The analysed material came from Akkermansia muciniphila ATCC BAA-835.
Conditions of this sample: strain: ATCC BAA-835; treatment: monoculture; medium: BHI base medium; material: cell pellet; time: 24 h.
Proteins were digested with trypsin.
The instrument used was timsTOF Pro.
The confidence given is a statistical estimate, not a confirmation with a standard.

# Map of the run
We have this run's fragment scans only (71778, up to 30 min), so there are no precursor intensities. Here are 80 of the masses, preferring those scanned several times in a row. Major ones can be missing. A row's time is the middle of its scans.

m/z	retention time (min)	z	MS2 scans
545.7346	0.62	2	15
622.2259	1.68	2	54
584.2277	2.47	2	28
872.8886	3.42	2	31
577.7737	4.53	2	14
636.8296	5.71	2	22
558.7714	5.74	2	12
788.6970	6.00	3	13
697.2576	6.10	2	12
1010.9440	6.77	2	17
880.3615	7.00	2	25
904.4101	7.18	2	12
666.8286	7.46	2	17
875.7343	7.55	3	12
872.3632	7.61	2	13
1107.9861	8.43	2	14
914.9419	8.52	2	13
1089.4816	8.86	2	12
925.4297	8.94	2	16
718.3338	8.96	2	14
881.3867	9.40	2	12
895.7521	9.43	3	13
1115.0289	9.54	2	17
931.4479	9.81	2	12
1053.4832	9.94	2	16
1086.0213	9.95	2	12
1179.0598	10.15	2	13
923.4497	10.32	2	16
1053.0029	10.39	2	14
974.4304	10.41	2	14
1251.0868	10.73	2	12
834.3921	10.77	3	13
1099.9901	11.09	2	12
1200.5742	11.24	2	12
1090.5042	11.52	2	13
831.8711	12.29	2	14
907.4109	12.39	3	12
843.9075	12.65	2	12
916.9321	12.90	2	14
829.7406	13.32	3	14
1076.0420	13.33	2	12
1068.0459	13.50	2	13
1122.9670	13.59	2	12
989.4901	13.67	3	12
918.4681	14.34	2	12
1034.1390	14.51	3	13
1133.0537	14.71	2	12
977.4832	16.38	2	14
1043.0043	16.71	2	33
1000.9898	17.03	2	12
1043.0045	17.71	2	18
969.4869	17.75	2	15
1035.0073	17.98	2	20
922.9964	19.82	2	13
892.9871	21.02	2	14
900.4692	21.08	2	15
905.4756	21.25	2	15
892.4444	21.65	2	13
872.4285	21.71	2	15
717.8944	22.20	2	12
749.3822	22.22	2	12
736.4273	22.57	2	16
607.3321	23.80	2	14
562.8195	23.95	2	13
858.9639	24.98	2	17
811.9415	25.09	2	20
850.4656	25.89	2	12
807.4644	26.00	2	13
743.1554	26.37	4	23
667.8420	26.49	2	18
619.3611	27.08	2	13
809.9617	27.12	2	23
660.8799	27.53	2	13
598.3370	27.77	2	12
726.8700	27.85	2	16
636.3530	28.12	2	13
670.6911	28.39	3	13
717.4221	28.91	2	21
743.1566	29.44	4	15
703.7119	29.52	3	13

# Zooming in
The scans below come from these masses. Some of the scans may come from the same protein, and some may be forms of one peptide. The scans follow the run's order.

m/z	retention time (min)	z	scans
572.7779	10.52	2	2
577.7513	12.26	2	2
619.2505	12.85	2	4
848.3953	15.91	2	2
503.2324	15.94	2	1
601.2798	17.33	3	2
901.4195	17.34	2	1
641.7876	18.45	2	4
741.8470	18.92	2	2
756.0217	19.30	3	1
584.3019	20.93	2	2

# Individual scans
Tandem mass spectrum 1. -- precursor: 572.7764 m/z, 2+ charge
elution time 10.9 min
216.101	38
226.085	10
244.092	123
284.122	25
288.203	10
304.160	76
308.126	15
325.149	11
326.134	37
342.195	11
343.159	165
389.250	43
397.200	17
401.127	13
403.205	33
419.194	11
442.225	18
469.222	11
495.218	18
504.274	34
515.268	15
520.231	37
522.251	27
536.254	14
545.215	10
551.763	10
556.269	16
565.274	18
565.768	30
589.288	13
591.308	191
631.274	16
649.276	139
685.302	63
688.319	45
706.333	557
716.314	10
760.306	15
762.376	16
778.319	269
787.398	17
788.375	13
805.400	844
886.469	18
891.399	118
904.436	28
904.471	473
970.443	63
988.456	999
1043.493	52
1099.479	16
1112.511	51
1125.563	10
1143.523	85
Peak assignments:
- y2+, 304.160
- y3+, 419.194
- y4+, 520.231
- y5+, 649.276
- y5++, 325.149
- y6+, 778.319
- y7+, 891.399
- y8+, 988.456
- b9+, 970.443
- y5-H2O+, 631.274
- y6-H2O+, 760.306
- internal-PLEETD, 685.302
Suggested sequence: GVPLEETDER
Chance of being right: 0.99

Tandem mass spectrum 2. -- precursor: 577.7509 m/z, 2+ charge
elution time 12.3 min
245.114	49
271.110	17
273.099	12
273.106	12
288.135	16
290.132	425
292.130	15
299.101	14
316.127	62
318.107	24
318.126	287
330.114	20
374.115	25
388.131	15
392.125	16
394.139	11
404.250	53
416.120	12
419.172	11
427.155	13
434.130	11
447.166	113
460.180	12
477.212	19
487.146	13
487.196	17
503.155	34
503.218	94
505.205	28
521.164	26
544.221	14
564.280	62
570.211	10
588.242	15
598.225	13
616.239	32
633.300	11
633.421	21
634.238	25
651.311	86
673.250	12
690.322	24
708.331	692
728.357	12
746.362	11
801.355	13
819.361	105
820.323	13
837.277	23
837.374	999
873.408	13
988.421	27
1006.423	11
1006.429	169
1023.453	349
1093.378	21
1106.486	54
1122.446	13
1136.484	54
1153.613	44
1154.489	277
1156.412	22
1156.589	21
Peak assignments:
- y4+, 404.250
- y5+, 564.280
- y6+, 651.311
- y7+, 708.331
- y8+, 837.374
- y9+, 1023.453
- b2+, 318.126
- b3+, 447.166
- y6-H2O+, 633.300
- y7-H2O+, 690.322
- y8-H2O+, 819.361
- y9-NH3+, 1006.429
- a2+, 290.132
- a3+, 419.172
- p+, 1154.489
- internal-WE-CO, 288.135
- internal-WE, 316.127
- internal-GSC[Carbamidomethyl]S, 392.125
- internal-EGSC[Carbamidomethyl], 434.130
- internal-WEGS, 460.180
Suggested sequence: MWEGSC[Carbamidomethyl]SIGK
Chance of being right: 0.99

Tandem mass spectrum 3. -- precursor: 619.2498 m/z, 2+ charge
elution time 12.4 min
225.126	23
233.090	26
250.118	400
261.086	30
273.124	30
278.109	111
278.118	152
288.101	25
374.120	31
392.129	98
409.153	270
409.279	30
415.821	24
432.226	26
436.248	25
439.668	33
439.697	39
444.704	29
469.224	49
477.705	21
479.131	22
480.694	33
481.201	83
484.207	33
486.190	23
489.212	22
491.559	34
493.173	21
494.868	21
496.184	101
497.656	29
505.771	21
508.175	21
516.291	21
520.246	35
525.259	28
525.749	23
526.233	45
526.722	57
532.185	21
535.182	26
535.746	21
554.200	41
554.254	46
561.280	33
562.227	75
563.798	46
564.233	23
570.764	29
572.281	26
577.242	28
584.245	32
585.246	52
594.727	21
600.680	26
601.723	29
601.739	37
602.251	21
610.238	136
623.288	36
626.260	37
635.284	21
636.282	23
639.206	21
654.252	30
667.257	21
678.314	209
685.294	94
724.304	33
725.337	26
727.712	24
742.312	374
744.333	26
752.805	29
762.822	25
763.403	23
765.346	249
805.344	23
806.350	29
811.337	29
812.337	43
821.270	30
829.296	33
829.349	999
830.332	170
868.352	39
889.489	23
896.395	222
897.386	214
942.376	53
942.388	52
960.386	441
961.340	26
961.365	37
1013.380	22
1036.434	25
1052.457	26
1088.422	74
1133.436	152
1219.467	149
Peak assignments:
- y3+, 469.224
- y4+, 584.245
- y5+, 685.294
- y6+, 742.312
- y7+, 829.349
- y8+, 960.386
- y8++, 480.694
- y9++, 562.227
- b2+, 278.109
- b3+, 409.153
- b4+, 496.184
- b6+, 654.252
- y4-CH4SO+, 520.246
- y6-CH4SO+, 678.314
- y6-H2O+, 724.304
- y7-CH4SO+, 765.346
- y7-H2O+, 811.337
- y8-CH4SO+, 896.395
- y8-H2O+, 942.376
- b2-NH3+, 261.086
- b3-NH3+, 392.129
- a2+, 250.118
- a6+, 626.260
- p-H2O++, 610.238
Suggested sequence: NYMSGTDFM[Oxidation]R
Chance of being right: 0.99

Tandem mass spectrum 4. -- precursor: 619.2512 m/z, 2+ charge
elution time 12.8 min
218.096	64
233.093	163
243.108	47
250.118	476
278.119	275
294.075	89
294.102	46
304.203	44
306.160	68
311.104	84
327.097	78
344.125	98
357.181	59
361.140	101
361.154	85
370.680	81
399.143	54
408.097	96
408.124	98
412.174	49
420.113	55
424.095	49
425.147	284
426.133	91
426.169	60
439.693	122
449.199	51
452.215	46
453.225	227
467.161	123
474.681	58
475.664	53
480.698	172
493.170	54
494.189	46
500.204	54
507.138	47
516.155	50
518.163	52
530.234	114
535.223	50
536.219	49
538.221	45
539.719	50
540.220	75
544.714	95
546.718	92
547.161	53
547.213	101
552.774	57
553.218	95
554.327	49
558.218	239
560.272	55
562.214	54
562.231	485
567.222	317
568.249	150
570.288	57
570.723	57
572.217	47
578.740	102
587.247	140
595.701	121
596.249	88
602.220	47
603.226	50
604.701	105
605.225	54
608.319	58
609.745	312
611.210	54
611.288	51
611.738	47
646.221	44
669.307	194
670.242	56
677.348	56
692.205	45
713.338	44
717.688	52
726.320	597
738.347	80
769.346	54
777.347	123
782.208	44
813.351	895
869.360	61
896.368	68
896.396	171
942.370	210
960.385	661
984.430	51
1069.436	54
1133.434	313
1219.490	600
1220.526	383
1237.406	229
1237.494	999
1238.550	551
The same precursor as scan 3 and at about the same time. A modification may sit on another residue here, which would move the fragments between the two sites. The peaks in common include scan 3's y8+, y8++ and y9++.
Peak assignments:
- y2+, 306.160
- y3+, 453.225
- y4+, 568.249
- y5+, 669.307
- y6+, 726.320
- y7+, 813.351
- y8+, 960.385
- y8++, 480.698
- y9++, 562.231
- b2+, 278.119
- b3+, 425.147
- b6+, 670.242
- y8-H2O+, 942.370
- y9-H2O++, 553.218
- b3-NH3+, 408.124
- a2+, 250.118
- p-CH4SO++, 587.247
- p+, 1237.494
Suggested sequence: NYM[Oxidation]SGTDFMR
Chance of being right: 0.99

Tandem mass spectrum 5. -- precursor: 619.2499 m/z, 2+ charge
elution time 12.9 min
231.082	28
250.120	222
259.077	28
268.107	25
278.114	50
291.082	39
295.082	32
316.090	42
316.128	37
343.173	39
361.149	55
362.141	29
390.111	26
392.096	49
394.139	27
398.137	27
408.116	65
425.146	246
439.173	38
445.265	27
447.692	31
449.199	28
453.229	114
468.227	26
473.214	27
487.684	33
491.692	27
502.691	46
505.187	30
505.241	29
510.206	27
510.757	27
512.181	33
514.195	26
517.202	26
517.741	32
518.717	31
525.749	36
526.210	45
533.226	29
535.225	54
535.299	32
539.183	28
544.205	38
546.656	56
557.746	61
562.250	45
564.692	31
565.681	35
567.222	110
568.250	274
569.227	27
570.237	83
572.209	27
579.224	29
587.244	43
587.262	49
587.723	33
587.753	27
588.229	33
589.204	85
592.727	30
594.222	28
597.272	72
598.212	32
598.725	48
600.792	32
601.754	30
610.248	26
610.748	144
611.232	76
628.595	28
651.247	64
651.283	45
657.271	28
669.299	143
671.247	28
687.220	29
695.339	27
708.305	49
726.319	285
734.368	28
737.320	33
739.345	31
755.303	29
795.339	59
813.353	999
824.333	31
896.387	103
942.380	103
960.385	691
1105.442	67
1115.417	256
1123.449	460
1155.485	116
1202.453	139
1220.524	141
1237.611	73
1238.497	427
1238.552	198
The same precursor as scan 4 and at about the same time. Shared peaks include that scan's b2+, b3+, y3+, y4+, y5+, y6+, y7+ and y8+.
Peak assignments:
- y3+, 453.229
- y4+, 568.250
- y5+, 669.299
- y6+, 726.319
- y7+, 813.353
- y8+, 960.385
- y9+, 1123.449
- b2+, 278.114
- b3+, 425.146
- b4+, 512.181
- y5-H2O+, 651.283
- y6-H2O+, 708.305
- y7-H2O+, 795.339
- y8-CH4SO+, 896.387
- y8-H2O+, 942.380
- y9-H2O+, 1105.442
- b3-CH4SO+, 361.149
- b3-NH3+, 408.116
- a2+, 250.120
- p-H2O++, 610.248
- internal-DFM, 394.139
- internal-YM[Oxidation]S, 398.137
Suggested sequence: NYM[Oxidation]SGTDFMR
Chance of being right: 0.99

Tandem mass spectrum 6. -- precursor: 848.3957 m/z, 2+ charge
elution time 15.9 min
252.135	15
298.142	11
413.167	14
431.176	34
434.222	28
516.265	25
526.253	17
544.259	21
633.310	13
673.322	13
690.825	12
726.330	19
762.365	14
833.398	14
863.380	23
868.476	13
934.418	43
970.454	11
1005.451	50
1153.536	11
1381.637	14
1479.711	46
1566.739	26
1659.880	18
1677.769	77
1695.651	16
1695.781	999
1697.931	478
Peak assignments:
- y4+, 434.222
- y6+, 726.330
- y7+, 863.380
- y8+, 934.418
- y9+, 1005.451
- y11++, 633.310
- y12++, 690.825
- y13+, 1479.711
- y14+, 1566.739
- b4+, 431.176
- b5+, 544.259
- b7+, 762.365
- b8+, 833.398
- b9+, 970.454
- b3-H2O+, 298.142
- b4-H2O+, 413.167
- b5-H2O+, 526.253
- b6-H2O+, 673.322
- a5+, 516.265
- p+, 1695.781
Suggested sequence: ESVDLFAAHYETGEK
Chance of being right: 0.99

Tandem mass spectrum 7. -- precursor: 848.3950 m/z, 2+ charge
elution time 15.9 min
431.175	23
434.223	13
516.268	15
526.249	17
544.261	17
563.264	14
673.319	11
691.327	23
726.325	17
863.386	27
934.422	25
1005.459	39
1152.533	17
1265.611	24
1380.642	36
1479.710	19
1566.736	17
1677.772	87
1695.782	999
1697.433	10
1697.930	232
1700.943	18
The same precursor as scan 6 and at about the same time. The peaks in common include scan 6's b5+, y4+, y6+, y7+, y8+, y9+, y13+ and y14+.
Peak assignments:
- y4+, 434.223
- y5+, 563.264
- y6+, 726.325
- y7+, 863.386
- y8+, 934.422
- y9+, 1005.459
- y10+, 1152.533
- y11+, 1265.611
- y12+, 1380.642
- y13+, 1479.710
- y14+, 1566.736
- b4+, 431.175
- b5+, 544.261
- b6+, 691.327
- b5-H2O+, 526.249
- b6-H2O+, 673.319
- a5+, 516.268
- p+, 1695.782
Suggested sequence: ESVDLFAAHYETGEK
Chance of being right: 0.99

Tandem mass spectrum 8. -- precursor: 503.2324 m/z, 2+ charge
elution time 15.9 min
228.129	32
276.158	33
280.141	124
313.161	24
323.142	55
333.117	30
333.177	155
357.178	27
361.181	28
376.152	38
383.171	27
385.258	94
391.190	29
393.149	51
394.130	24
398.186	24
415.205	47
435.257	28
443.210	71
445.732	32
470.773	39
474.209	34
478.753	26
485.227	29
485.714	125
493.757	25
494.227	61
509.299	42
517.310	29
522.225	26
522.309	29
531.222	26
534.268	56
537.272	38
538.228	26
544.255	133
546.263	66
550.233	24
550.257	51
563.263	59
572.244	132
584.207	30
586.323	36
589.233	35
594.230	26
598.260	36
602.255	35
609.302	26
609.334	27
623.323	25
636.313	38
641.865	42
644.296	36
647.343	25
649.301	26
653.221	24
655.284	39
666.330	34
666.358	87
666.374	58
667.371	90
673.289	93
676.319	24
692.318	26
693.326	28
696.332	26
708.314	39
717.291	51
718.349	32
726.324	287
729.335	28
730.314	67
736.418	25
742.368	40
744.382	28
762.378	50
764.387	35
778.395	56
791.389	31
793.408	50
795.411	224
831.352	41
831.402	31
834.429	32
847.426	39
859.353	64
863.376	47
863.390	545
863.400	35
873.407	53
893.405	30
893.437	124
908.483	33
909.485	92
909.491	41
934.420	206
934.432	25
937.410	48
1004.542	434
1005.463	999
Relative to scan 7, this peptide measures about 690.33 Da lighter. The peaks in common include scan 7's y5+, y6+, y7+ and y8+.
Peak assignments:
- y2+, 276.158
- y3+, 333.177
- y5+, 563.263
- y6+, 726.324
- y7+, 863.390
- y8+, 934.432
- b3+, 280.141
- b4+, 443.210
- b5+, 572.244
- b6+, 673.289
- b7+, 730.314
- b8+, 859.353
- y6-H2O+, 708.314
- b6-H2O+, 655.284
- a4+, 415.205
- a5+, 544.255
- p-H2O++, 494.227
- p+, 1005.463
- internal-HYET, 531.222
Suggested sequence: AAHYETGEK
Chance of being right: 0.99

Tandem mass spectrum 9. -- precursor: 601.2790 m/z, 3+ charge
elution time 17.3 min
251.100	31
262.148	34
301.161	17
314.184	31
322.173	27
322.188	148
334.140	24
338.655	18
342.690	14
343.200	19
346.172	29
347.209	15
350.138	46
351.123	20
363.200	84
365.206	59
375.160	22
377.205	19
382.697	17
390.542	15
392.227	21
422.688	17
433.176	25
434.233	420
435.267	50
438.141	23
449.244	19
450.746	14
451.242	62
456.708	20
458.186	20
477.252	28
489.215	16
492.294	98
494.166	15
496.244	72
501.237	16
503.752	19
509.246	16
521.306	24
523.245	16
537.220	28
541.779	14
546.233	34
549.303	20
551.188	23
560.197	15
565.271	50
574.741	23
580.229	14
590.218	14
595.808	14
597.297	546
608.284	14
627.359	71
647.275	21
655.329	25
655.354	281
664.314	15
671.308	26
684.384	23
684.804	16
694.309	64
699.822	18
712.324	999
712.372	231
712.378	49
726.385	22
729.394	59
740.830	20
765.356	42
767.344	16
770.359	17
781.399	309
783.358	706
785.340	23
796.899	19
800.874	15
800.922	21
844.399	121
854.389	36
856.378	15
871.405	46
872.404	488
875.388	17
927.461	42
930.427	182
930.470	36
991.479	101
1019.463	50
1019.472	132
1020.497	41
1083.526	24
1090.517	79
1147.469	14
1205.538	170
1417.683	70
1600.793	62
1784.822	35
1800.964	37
Peak assignments:
- y2+, 262.148
- y3+, 363.200
- y4+, 434.233
- y5+, 597.297
- y6+, 712.324
- y7+, 783.358
- y8+, 930.427
- y10+, 1147.469
- y13++, 740.830
- b3+, 322.188
- b4+, 435.267
- b5+, 492.294
- b6+, 655.354
- b7+, 712.378
- b8+, 872.404
- b9+, 1019.472
- b10+, 1090.517
- b11+, 1205.538
- b12++, 684.804
- y3-NH3+, 346.172
- y6-H2O+, 694.309
- y7-H2O+, 765.356
- y8-H2O++, 456.708
- y9-NH3++, 537.220
- b8-H2O+, 854.389
- b9-H2O++, 501.237
- a6+, 627.359
- a7+, 684.384
- a9+, 991.479
- internal-FAD, 334.140
- internal-GYGC[Carbamidomethyl], 438.141
- internal-C[Carbamidomethyl]FAD, 494.166
Suggested sequence: AHLLGYGC[Carbamidomethyl]FADYATSR
Chance of being right: 0.99

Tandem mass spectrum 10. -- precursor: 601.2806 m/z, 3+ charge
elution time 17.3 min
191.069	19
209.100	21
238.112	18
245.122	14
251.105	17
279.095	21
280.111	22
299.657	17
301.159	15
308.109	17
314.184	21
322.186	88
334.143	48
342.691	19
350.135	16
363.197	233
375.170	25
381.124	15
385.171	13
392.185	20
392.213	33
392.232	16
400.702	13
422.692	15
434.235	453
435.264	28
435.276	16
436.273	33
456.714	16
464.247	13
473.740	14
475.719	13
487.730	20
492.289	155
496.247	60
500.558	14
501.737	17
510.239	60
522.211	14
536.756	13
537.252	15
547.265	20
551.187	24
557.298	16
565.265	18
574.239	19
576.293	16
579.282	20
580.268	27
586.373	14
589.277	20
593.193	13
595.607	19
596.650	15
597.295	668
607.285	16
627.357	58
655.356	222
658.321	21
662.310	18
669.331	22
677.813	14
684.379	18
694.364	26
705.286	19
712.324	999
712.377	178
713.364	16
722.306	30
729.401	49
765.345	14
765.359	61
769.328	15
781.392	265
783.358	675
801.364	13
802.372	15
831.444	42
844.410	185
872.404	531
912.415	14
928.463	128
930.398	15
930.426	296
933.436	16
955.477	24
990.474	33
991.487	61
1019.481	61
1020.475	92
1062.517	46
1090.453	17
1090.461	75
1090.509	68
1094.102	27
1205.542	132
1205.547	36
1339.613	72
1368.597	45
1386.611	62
The same precursor as scan 9 and at about the same time. The peaks in common include that scan's b10+, b11+, y3+, y4+, y5+, y6+, y7+ and y8+.
Peak assignments:
- y3+, 363.197
- y4+, 434.235
- y5+, 597.295
- y6+, 712.324
- y7+, 783.358
- y7++, 392.185
- y8+, 930.426
- y9+, 1090.461
- y10++, 574.239
- b2+, 209.100
- b3+, 322.186
- b4+, 435.276
- b5+, 492.289
- b6+, 655.356
- b7+, 712.377
- b8+, 872.404
- b9+, 1019.481
- b9++, 510.239
- b10+, 1090.509
- b11+, 1205.542
- b12+, 1368.597
- y2-NH3+, 245.122
- y5-H2O+, 579.282
- y5-NH3+, 580.268
- y7-H2O+, 765.359
- y8-H2O+, 912.415
- y8-H2O++, 456.714
- b7-H2O+, 694.364
- b10-H2O++, 536.756
- a6+, 627.357
- a7+, 684.379
- a8+, 844.410
- a10+, 1062.517
- p-NH3+++, 595.607
- internal-DY, 279.095
- internal-ADY, 350.135
- internal-YGC[Carbamidomethyl], 381.124
Suggested sequence: AHLLGYGC[Carbamidomethyl]FADYATSR
Chance of being right: 0.99

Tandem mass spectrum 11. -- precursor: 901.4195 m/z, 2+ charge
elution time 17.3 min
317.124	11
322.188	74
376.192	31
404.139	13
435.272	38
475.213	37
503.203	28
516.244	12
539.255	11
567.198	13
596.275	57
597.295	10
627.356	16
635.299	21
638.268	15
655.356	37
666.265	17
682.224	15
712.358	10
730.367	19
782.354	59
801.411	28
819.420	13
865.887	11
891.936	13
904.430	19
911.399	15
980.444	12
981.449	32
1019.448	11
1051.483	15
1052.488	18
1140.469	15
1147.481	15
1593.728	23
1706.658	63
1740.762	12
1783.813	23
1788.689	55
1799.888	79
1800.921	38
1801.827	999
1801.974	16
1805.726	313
The same neutral mass as scan 10, in a different charge state and at about the same time. The peaks in common include scan 10's b3+, b4+, b6+ and y5+.
Peak assignments:
- y5+, 597.295
- y10+, 1147.481
- y14+, 1593.728
- y15++, 865.887
- b3+, 322.188
- b4+, 435.272
- b6+, 655.356
- a6+, 627.356
- p+, 1801.827
Suggested sequence: AHLLGYGC[Carbamidomethyl]FADYATSR
Chance of being right: 0.90
Probable co-eluting peptide: GVETFTLAPAGTSSSMSR, charge 2, m/z 899.94; its peaks: b6+ 635.299, b8+ 819.420, y10+ 980.444, y11+ 1051.483

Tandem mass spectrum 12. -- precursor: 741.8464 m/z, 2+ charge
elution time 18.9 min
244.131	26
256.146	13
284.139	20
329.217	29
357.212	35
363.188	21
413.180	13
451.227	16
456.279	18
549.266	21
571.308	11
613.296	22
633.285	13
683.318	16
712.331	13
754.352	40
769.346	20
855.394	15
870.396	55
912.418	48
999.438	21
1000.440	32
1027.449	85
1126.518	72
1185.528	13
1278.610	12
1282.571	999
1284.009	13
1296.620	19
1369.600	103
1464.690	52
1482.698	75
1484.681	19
Peak assignments:
- y3+, 363.188
- y4+, 549.266
- y5+, 712.331
- y6+, 769.346
- y7+, 870.396
- y8+, 999.438
- y9+, 1185.528
- y10+, 1282.571
- y11+, 1369.600
- b5+, 613.296
- internal-PW-CO, 256.146
- internal-PW, 284.139
- internal-PWE, 413.180
Suggested sequence: LSPWETGYWSEK
Chance of being right: 0.99

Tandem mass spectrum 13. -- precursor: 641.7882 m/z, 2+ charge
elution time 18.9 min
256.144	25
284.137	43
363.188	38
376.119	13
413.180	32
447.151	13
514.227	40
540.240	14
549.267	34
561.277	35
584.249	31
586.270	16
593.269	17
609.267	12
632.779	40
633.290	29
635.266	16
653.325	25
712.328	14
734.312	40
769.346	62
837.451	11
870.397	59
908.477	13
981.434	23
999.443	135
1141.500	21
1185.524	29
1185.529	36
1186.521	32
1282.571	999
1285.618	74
Relative to scan 12, this peptide measures about 200.12 Da lighter. Recurring here: that scan's y3+, y4+, y5+, y6+, y7+, y8+ and y9+. Moved by the same mass: that scan's b5+ to 413.180 (b3+ here).
Peak assignments:
- y3+, 363.188
- y4+, 549.267
- y5+, 712.328
- y6+, 769.346
- y7+, 870.397
- y8+, 999.443
- y9+, 1185.524
- y9++, 593.269
- b2+, 284.137
- b3+, 413.180
- b4+, 514.227
- b6+, 734.312
- y8-H2O+, 981.434
- y9-H2O++, 584.249
- a2+, 256.144
- p-H2O++, 632.779
- p-NH3++, 633.290
- p+, 1282.571
- y9+ isotope, 1186.521
Suggested sequence: PWETGYWSEK
Chance of being right: 0.99

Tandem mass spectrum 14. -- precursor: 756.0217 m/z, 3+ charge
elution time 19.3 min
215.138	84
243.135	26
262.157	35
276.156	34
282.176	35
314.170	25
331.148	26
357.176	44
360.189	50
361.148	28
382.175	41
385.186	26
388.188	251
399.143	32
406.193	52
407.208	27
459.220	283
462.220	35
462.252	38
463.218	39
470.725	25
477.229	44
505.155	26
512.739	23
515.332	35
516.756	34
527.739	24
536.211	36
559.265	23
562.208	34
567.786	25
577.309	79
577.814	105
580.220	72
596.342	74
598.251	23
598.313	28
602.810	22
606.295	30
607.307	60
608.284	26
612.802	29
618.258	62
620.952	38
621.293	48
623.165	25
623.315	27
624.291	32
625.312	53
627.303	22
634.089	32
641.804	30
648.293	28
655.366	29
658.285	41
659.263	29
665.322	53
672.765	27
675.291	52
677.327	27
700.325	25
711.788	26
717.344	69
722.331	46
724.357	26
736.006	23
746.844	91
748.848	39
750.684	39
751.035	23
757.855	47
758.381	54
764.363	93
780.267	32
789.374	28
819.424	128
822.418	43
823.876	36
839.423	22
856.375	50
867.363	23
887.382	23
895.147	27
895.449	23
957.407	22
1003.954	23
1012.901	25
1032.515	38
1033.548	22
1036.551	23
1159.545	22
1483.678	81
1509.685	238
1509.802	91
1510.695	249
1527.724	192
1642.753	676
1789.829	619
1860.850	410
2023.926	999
Peak assignments:
- y2+, 276.156
- y4+, 462.252
- y5+, 625.312
- y9++, 577.814
- y12+, 1527.724
- y12++, 764.363
- y13+, 1642.753
- y14+, 1789.829
- y15+, 1860.850
- y15+++, 620.952
- y16+, 2023.926
- b2+, 243.135
- b3+, 406.193
- b4+, 477.229
- b5+, 624.291
- y5-H2O+, 607.307
- y5-NH3+, 608.284
- y12-H2O+, 1509.685
- y12-NH3+, 1510.695
- y16-NH3++, 1003.954
- b3-H2O+, 388.188
- b4-H2O+, 459.220
- b5-H2O+, 606.295
- a2+, 215.138
- internal-YAF, 382.175
Suggested sequence: ELYAFDEEDLRPYYSVEK
Chance of being right: 0.99

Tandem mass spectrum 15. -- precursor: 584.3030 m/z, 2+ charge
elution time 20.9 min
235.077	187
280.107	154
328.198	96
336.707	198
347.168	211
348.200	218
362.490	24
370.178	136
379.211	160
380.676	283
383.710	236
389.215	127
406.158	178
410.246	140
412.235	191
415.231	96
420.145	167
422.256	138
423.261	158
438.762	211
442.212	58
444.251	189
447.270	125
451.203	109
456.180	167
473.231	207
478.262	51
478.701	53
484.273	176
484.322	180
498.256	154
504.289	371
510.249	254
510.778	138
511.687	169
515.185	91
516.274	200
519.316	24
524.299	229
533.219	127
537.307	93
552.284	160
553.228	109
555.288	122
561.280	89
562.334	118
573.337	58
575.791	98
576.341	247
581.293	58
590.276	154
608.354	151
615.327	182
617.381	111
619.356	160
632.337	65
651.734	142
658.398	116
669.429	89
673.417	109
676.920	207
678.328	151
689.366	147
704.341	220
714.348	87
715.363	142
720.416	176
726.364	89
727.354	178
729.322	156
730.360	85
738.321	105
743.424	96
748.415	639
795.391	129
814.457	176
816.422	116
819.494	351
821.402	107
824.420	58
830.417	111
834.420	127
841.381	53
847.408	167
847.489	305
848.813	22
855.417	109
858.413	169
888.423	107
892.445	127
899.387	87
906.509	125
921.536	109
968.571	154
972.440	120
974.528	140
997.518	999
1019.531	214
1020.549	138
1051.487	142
Peak assignments:
- y8+, 834.420
- b4+, 447.270
- b5+, 504.289
- b6+, 617.381
- b7+, 748.415
- b8+, 847.489
- y10-NH3+, 1051.487
- a7+, 720.416
- a8+, 819.494
- p-NH3++, 575.791
Suggested sequence: VPHLGLMVGNM
Chance of being right: 0.80

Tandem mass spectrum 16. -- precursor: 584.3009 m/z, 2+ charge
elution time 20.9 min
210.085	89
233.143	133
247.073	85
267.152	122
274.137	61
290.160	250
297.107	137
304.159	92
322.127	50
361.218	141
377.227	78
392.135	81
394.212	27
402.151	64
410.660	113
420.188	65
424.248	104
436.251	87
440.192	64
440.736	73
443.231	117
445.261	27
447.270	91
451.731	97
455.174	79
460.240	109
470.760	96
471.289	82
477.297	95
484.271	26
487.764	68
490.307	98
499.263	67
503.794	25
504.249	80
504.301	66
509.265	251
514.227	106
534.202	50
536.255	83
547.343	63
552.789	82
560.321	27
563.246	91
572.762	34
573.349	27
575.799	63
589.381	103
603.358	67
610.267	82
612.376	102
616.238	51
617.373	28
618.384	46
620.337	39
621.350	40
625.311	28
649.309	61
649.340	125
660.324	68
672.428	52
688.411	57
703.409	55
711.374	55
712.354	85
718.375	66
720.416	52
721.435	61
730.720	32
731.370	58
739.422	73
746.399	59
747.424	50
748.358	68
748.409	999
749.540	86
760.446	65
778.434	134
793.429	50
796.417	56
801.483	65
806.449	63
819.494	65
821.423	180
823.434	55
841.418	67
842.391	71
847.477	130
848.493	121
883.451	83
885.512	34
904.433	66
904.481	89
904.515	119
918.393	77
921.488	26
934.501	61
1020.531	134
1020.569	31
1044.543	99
Peak assignments:
- y4+, 420.188
- b4+, 447.270
- b5+, 504.301
- b6+, 617.373
- b7+, 748.409
- b8+, 847.477
- b8++, 424.248
- b9+, 904.515
- y2-NH3+, 247.073
- y5-NH3+, 534.202
- a6+, 589.381
- a7+, 720.416
- p-NH3++, 575.799
Suggested sequence: VPHLGLMVGNM
Chance of being right: 0.95

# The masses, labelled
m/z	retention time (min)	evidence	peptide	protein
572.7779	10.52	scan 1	GVPLEETDER	oligopeptidase A (B2UPU6)
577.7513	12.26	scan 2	MWEGSC[Carbamidomethyl]SIGK	oligopeptidase A (B2UPU6)
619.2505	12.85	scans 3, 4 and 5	NYMSGTDFM[Oxidation]R	oligopeptidase A (B2UPU6)
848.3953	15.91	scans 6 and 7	ESVDLFAAHYETGEK	oligopeptidase A (B2UPU6)
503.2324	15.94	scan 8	AAHYETGEK	oligopeptidase A (B2UPU6)
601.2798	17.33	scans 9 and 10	AHLLGYGC[Carbamidomethyl]FADYATSR	oligopeptidase A (B2UPU6)
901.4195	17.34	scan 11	AHLLGYGC[Carbamidomethyl]FADYATSR	oligopeptidase A (B2UPU6)
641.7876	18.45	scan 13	PWETGYWSEK	oligopeptidase A (B2UPU6)
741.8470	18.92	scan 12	LSPWETGYWSEK	oligopeptidase A (B2UPU6)
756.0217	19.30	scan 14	ELYAFDEEDLRPYYSVEK	oligopeptidase A (B2UPU6)
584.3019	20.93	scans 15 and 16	VPHLGLMVGNM	oligopeptidase A (B2UPU6)

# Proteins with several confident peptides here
- Scans 1, 2, 3, 4, 5, 6, 7, 8, 9, 10, 11, 12, 13, 14 and 16: 10 peptides of oligopeptidase A (Amuc_2167, B2UPU6). These scans cover residues 241-250, 271-286, 332-343, 347-364, 458-468, 532-546, 560-569 and 589-598 of its 700 residues. Scan 15 may belong here too.